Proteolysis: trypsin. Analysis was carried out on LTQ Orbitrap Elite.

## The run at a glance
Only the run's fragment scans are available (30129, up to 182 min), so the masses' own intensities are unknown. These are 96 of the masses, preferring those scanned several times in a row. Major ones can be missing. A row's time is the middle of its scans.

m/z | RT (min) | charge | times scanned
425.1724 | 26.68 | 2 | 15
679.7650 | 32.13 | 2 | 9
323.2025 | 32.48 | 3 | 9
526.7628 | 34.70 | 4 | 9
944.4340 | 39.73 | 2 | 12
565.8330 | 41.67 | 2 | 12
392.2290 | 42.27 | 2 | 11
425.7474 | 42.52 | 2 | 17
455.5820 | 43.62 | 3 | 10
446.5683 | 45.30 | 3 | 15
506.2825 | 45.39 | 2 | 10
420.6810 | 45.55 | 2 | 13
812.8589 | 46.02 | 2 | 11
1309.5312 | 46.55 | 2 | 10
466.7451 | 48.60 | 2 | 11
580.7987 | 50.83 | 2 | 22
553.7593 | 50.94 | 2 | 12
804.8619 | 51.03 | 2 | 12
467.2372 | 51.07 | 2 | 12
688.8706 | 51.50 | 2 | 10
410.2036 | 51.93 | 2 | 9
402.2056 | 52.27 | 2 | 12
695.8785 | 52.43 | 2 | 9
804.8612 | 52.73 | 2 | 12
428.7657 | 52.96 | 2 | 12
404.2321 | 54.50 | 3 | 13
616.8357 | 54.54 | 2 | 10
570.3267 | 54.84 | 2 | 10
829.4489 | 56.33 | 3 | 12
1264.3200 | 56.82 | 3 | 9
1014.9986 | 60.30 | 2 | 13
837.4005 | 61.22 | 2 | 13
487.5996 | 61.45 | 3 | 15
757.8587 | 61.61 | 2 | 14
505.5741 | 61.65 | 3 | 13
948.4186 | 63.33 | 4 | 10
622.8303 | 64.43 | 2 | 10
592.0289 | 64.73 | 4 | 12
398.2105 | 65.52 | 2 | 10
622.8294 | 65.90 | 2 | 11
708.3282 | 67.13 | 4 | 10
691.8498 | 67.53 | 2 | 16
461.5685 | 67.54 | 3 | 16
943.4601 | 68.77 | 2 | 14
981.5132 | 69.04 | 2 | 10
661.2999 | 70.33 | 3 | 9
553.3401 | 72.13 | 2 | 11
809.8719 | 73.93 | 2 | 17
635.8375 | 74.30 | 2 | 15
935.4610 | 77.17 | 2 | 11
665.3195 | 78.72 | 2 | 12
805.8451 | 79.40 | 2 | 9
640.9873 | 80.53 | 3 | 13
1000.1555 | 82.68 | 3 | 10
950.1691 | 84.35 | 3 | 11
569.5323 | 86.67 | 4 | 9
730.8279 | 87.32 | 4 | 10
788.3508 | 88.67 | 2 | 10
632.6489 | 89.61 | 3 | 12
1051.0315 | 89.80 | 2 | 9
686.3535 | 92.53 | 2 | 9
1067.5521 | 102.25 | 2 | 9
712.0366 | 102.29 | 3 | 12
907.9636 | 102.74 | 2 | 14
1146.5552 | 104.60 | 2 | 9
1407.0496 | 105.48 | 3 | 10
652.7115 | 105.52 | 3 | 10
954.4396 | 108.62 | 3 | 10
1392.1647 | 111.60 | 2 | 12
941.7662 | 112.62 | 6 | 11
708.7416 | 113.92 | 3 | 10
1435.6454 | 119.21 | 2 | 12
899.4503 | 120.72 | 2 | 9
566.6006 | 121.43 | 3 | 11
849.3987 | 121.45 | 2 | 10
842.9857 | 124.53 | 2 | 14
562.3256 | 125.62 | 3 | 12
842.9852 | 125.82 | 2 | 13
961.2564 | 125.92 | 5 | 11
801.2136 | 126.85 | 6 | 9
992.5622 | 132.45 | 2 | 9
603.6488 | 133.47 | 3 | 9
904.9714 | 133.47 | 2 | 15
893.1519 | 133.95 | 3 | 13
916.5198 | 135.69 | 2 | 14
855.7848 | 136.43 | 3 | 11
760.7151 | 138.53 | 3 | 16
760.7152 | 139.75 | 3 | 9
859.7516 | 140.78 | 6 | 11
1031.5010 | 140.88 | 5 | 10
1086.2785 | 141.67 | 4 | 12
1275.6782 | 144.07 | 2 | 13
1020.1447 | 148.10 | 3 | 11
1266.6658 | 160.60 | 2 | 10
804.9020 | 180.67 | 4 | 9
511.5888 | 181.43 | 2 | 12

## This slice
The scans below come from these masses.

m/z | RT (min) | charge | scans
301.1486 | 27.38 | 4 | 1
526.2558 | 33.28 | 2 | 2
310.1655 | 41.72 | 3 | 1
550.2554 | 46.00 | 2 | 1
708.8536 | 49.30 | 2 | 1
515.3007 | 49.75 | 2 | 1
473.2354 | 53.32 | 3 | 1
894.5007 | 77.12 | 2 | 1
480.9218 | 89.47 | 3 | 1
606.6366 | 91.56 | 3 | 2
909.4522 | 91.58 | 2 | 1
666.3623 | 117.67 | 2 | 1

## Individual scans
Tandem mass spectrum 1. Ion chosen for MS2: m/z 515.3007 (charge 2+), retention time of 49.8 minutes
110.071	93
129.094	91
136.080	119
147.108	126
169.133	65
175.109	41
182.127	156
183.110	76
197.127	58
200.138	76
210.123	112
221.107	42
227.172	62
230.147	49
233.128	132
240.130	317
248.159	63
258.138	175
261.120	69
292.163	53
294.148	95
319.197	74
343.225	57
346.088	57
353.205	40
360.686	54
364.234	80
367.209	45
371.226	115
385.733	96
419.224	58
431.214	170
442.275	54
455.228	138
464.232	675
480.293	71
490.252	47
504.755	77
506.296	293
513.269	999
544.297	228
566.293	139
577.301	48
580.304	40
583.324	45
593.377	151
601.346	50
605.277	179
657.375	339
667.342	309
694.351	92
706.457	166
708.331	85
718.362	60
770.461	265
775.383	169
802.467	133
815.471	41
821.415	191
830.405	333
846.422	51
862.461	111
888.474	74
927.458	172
Peak annotations: 294.148: y2 | 544.297: y4 | 657.375: y5 | 770.461: y6 | 385.733: y6++ | 442.275: y7++ | 371.226: b4 | 367.209: y3-CH4SO | 480.293: y4-CH4SO | 593.377: y5-CH4SO | 706.457: y6-CH4SO | 240.130: b3-H2O | 230.147: a3 | 364.234: int(ILH) | 110.071: imm. H
Leading candidate: GSIIILHM[Oxidation]K picked at isotope +2
How sure: good
Alternative assignments: none in contention

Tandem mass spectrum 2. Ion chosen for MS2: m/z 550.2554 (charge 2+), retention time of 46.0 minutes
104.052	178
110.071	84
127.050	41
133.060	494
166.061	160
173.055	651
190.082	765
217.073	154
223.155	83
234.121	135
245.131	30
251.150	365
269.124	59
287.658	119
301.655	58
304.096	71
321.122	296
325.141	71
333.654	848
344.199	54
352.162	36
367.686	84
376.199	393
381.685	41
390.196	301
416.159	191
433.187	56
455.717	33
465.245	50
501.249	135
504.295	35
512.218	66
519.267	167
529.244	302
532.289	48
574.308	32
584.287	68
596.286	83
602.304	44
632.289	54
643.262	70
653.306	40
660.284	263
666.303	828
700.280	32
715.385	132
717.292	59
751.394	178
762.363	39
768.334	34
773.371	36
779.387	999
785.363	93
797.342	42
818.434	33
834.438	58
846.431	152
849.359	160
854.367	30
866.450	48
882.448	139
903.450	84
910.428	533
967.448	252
Peak annotations: 133.060: y1 | 190.082: y2 | 321.122: y3 | 849.359: y8 | 251.150: b2 | 519.267: b5 | 666.303: b6 | 333.654: b6++ | 779.387: b7 | 390.196: b7++ | 910.428: b8 | 455.717: b8++ | 967.448: b9 | 173.055: y2-NH3 | 304.096: y3-NH3 | 785.363: y8-CH4SO | 602.304: b6-CH4SO | 325.141: b6-NH3++ | 715.385: b7-CH4SO | 762.363: b7-NH3 | 381.685: b7-NH3++ | 846.431: b8-CH4SO | 903.450: b9-CH4SO | 223.155: a2 | 751.394: a7 | 245.131: int(LM) | 269.124: int(PGN) | 416.159: int(PGNM[Oxidation]) | 529.244: int(PGNM[Oxidation]L) | 660.284: int(PGNM[Oxidation]LM) | 104.052: imm. M | 110.071: imm. H
Leading candidate: IHPGNM[Oxidation]LMGN
How sure: good
Alternative assignments: none in contention

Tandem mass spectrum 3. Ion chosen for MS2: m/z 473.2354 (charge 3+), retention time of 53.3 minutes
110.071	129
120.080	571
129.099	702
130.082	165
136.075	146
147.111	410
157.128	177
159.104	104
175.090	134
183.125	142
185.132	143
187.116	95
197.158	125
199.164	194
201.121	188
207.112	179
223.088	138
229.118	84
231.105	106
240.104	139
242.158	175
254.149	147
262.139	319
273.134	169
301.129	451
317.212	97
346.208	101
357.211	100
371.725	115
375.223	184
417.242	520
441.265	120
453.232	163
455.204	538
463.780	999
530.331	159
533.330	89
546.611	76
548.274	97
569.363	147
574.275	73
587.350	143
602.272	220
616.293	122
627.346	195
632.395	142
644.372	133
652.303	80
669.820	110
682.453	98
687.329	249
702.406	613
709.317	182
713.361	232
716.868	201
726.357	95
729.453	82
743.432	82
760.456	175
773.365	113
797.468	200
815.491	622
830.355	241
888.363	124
Peak annotations: 147.111: y1 | 346.208: y3 | 417.242: y4 | 530.331: y5 | 644.372: y6 | 301.129: b2 | 455.204: b4 | 602.272: b5 | 888.363: b8 | 201.121: y2-NH3 | 627.346: y6-NH3 | 273.134: a2 | 574.275: a5 | 110.071: imm. H | 120.080: imm. F | 136.075: imm. Y
Leading candidate: HYPGFN[Deamidated]GNIAQAK
How sure: good
Alternative assignments: none in contention

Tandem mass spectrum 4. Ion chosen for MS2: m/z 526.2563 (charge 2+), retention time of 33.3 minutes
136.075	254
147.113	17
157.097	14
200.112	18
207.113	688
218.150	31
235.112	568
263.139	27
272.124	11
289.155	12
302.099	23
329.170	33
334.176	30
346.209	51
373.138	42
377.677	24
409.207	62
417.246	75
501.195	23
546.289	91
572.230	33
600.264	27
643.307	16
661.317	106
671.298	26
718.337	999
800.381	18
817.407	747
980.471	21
Peak annotations: 147.113: y1 | 218.150: y2 | 346.209: y3 | 417.246: y4 | 546.289: y5 | 661.317: y6 | 718.337: y7 | 817.407: y8 | 409.207: y8++ | 980.471: y9 | 334.176: b3 | 643.307: y6-H2O | 800.381: y8-NH3 | 207.113: a2 | 157.097: int(VG) | 263.139: int(YV) | 272.124: int(VGD) | 302.099: int(GDE) | 373.138: int(GDEA) | 136.075: imm. Y
Leading candidate: AYVGDEAQAK
How sure: firm
Alternative assignments: none in contention

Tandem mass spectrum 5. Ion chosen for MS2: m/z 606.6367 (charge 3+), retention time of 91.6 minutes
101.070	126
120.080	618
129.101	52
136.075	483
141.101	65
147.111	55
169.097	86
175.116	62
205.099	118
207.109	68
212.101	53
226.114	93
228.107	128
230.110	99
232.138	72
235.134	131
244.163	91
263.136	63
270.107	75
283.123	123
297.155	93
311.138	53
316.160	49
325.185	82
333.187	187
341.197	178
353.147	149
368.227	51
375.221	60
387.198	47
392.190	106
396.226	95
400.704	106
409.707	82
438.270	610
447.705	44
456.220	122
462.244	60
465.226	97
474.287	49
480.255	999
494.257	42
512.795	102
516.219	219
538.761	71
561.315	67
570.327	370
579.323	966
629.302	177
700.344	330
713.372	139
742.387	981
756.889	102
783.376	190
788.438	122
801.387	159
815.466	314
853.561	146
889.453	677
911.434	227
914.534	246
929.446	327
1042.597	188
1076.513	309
Peak annotations: 175.116: y1 | 232.138: y2 | 333.187: y3 | 480.255: y4 | 579.323: y5 | 742.387: y6 | 889.453: y7 | 516.219: b4 | 629.302: b5 | 700.344: b6 | 801.387: b7 | 929.446: b8 | 465.226: b8++ | 1076.513: b9 | 538.761: b9++ | 316.160: y3-NH3 | 462.244: y4-H2O | 561.315: y5-H2O | 783.376: b7-H2O | 392.190: b7-H2O++ | 911.434: b8-H2O | 456.220: b8-H2O++ | 263.136: int(YV) | 311.138: int(FY) | 101.070: imm. Q | 120.080: imm. F | 136.075: imm. Y
Leading candidate: TNHYLATQFYVFTGR
How sure: firm
Alternative assignments: none in contention

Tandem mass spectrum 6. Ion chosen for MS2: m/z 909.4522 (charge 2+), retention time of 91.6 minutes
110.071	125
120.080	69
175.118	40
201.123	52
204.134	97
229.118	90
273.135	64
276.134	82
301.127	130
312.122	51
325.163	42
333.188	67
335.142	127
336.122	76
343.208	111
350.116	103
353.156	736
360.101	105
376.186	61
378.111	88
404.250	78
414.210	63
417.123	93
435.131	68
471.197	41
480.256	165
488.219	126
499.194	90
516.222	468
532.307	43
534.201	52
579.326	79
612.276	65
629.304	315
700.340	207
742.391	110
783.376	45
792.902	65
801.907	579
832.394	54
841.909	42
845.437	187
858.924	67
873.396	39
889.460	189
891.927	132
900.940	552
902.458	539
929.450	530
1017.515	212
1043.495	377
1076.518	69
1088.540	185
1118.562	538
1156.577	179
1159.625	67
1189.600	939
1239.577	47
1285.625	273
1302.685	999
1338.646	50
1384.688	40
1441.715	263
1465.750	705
The same neutral mass as scan 5, in a different charge state and at about the same time. The peaks in common include scan 5's b8, b9, y1, y3, y4, y5, y6 and y7.
Peak annotations: 175.118: y1 | 333.188: y3 | 480.256: y4 | 579.326: y5 | 742.391: y6 | 889.460: y7 | 1017.515: y8 | 1118.562: y9 | 1189.600: y10 | 1302.685: y11 | 1465.750: y12 | 801.907: y13++ | 858.924: y14++ | 353.156: b3 | 516.222: b4 | 629.304: b5 | 700.340: b6 | 929.450: b8 | 1076.518: b9 | 1239.577: b10 | 1338.646: b11 | 792.902: y13-H2O++ | 335.142: b3-H2O | 499.194: b4-NH3 | 612.276: b5-NH3 | 783.376: b7-H2O | 325.163: a3 | 900.940: parent-NH3++ | 273.135: int(HY-CO) | 276.134: int(QF) | 301.127: int(HY) | 414.210: int(HYL) | 110.071: imm. H | 120.080: imm. F
Leading candidate: TNHYLATQFYVFTGR
How sure: firm
Alternative assignments: none in contention

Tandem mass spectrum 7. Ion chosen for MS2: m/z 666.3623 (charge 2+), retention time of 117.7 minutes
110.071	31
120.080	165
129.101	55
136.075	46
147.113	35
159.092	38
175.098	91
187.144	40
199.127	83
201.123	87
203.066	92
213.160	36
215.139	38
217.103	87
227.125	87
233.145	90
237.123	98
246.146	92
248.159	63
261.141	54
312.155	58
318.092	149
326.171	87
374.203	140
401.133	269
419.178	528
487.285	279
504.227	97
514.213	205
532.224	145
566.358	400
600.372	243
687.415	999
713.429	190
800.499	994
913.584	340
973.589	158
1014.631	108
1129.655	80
Peak annotations: 687.415: y6 | 800.499: y7 | 913.584: y8 | 1014.631: y9 | 1129.655: y10 | 203.066: b2 | 318.092: b3 | 532.224: b5 | 401.133: b4-H2O | 514.213: b5-H2O | 504.227: a5 | 187.144: int(TL-CO) | 201.123: int(LS) | 215.139: int(TL)
Leading candidate: SDDTLLSLLQAR
How sure: firm
Alternative assignments: none in contention

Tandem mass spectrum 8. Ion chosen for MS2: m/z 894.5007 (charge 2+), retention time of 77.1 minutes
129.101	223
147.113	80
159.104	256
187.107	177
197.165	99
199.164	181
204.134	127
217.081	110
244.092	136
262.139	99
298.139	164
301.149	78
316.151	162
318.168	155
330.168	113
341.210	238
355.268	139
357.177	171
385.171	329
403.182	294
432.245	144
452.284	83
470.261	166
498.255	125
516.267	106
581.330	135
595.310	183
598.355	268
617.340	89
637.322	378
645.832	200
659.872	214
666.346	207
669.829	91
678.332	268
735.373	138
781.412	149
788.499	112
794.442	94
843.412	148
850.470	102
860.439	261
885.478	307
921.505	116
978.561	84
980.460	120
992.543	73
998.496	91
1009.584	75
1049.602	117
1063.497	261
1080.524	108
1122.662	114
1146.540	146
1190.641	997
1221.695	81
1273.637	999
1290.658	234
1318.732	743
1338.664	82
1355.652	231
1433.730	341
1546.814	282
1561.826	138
Peak annotations: 147.113: y1 | 262.139: y2 | 432.245: y4 | 595.310: y5 | 666.346: y6 | 850.470: y8 | 921.505: y9 | 992.543: y10 | 1190.641: y12 | 1433.730: y14 | 1546.814: y15 | 355.268: b3 | 598.355: b5 | 1122.662: b11 | 129.101: y1-H2O | 452.284: b4-NH3 | 581.330: b5-NH3 | 357.177: int(LNE) | 470.261: int(ILNE)
Leading candidate: KILNEPTAAAIAYGLDK
How sure: firm
Alternative assignments: none in contention

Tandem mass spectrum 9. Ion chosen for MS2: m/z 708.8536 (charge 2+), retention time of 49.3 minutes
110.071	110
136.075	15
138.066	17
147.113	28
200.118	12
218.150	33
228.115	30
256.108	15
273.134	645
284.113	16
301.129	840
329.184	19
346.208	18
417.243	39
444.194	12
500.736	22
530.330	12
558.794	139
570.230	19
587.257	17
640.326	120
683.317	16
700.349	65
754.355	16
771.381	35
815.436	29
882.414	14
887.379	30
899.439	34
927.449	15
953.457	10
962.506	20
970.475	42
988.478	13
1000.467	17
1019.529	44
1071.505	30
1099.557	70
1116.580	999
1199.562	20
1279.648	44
Against scan 3, this peptide measures about 0.99 Da lighter. Recurring here: scan 3's b2, y1, y3, y4 and y5. Shifted by that mass: scan 3's b8 to 887.379.
Peak annotations: 147.113: y1 | 218.150: y2 | 346.208: y3 | 417.243: y4 | 530.330: y5 | 815.436: y8 | 962.506: y9 | 1019.529: y10 | 1116.580: y11 | 558.794: y11++ | 1279.648: y12 | 640.326: y12++ | 301.129: b2 | 887.379: b8 | 444.194: b8++ | 1000.467: b9 | 500.736: b9++ | 1071.505: b10 | 1199.562: b11 | 329.184: y3-NH3 | 1099.557: y11-NH3 | 273.134: a2 | 700.349: parent-NH3++ | 587.257: int(PGFNGN) | 110.071: imm. H | 136.075: imm. Y
Leading candidate: HYPGFNGNIAQAK
How sure: firm
Alternative assignments: none in contention

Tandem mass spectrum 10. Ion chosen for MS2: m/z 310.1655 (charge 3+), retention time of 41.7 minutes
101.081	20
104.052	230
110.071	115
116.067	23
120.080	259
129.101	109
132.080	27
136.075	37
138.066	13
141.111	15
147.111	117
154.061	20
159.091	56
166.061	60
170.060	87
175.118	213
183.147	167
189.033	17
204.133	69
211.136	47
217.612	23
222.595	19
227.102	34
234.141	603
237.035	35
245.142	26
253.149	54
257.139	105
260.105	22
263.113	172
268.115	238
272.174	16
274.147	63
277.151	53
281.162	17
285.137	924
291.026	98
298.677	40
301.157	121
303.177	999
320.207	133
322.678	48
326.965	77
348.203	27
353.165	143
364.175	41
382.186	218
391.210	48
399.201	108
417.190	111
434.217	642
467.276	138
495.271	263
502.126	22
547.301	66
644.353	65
Peak annotations: 175.118: y1 | 303.177: y2 | 434.217: y3 | 217.612: y3++ | 547.301: y4 | 644.353: y5 | 322.678: y5++ | 391.210: y6++ | 285.137: b2 | 382.186: b3 | 495.271: b4 | 417.190: y3-NH3 | 364.175: b3-H2O | 257.139: a2 | 467.276: a4 | 260.105: int(MQ) | 348.203: int(HPI) | 104.052: imm. M | 110.071: imm. H | 120.080: imm. F
Leading candidate: FHPIMQR
How sure: firm
Alternative assignments: none in contention

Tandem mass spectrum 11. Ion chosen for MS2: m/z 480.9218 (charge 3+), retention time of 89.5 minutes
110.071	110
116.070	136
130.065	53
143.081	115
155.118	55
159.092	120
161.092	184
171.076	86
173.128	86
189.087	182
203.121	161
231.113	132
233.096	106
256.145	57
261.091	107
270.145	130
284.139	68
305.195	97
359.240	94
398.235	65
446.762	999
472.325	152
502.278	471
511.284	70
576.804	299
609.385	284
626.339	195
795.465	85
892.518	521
Peak annotations: 359.240: y3 | 472.325: y4 | 609.385: y5 | 305.195: y5++ | 795.465: y6 | 398.235: y6++ | 892.518: y7 | 446.762: y7++ | 511.284: y8++ | 576.804: y9++ | 626.339: y10++ | 189.087: b2 | 502.278: y8-H2O++ | 171.076: b2-H2O | 270.145: b3-H2O | 161.092: a2 | 233.096: int(ME-CO) | 256.145: int(PW-CO) | 261.091: int(ME) | 284.139: int(PW) | 110.071: imm. H | 159.092: imm. W
Leading candidate: STVMEPWHLAIR picked at isotope +1
How sure: firm
Alternative assignments: none in contention

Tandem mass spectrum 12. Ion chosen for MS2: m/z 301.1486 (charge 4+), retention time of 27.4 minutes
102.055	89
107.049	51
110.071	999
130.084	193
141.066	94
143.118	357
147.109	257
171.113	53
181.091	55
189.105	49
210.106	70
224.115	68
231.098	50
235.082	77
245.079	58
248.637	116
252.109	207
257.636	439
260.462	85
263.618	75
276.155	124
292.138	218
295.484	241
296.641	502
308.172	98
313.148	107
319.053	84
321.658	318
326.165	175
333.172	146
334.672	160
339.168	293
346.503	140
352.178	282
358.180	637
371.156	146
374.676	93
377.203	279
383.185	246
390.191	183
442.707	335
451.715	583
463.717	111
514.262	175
Peak annotations: 276.155: y2 | 377.203: y3 | 189.105: y3++ | 514.262: y4 | 257.636: y4++ | 326.165: y5++ | 383.185: y6++ | 451.715: y7++ | 358.180: y9+++ | 463.717: b8++ | 130.084: y1-NH3 | 374.676: y6-NH3++ | 442.707: y7-H2O++ | 210.106: b4-H2O++ | 102.055: a1 | 143.118: int(GL-CO) | 171.113: int(GL) | 224.115: int(HN-CO) | 231.098: int(TE) | 252.109: int(HN) | 308.172: int(GLH) | 110.071: imm. H
Leading candidate: EGLHNHHTEK
How sure: firm
Alternative assignments: none in contention

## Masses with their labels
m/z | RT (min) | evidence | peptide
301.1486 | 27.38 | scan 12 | EGLHNHHTEK
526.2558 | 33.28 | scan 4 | AYVGDEAQAK
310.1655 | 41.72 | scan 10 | FHPIMQR
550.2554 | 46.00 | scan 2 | IHPGNM[Oxidation]LMGN
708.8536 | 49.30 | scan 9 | HYPGFNGNIAQAK
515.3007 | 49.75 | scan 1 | GSIIILHM[Oxidation]K picked at isotope +2
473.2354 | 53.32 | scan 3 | HYPGFN[Deamidated]GNIAQAK
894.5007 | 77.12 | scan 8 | KILNEPTAAAIAYGLDK
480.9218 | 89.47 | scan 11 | STVMEPWHLAIR picked at isotope +1
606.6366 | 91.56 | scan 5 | TNHYLATQFYVFTGR
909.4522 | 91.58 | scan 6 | TNHYLATQFYVFTGR
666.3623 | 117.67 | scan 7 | SDDTLLSLLQAR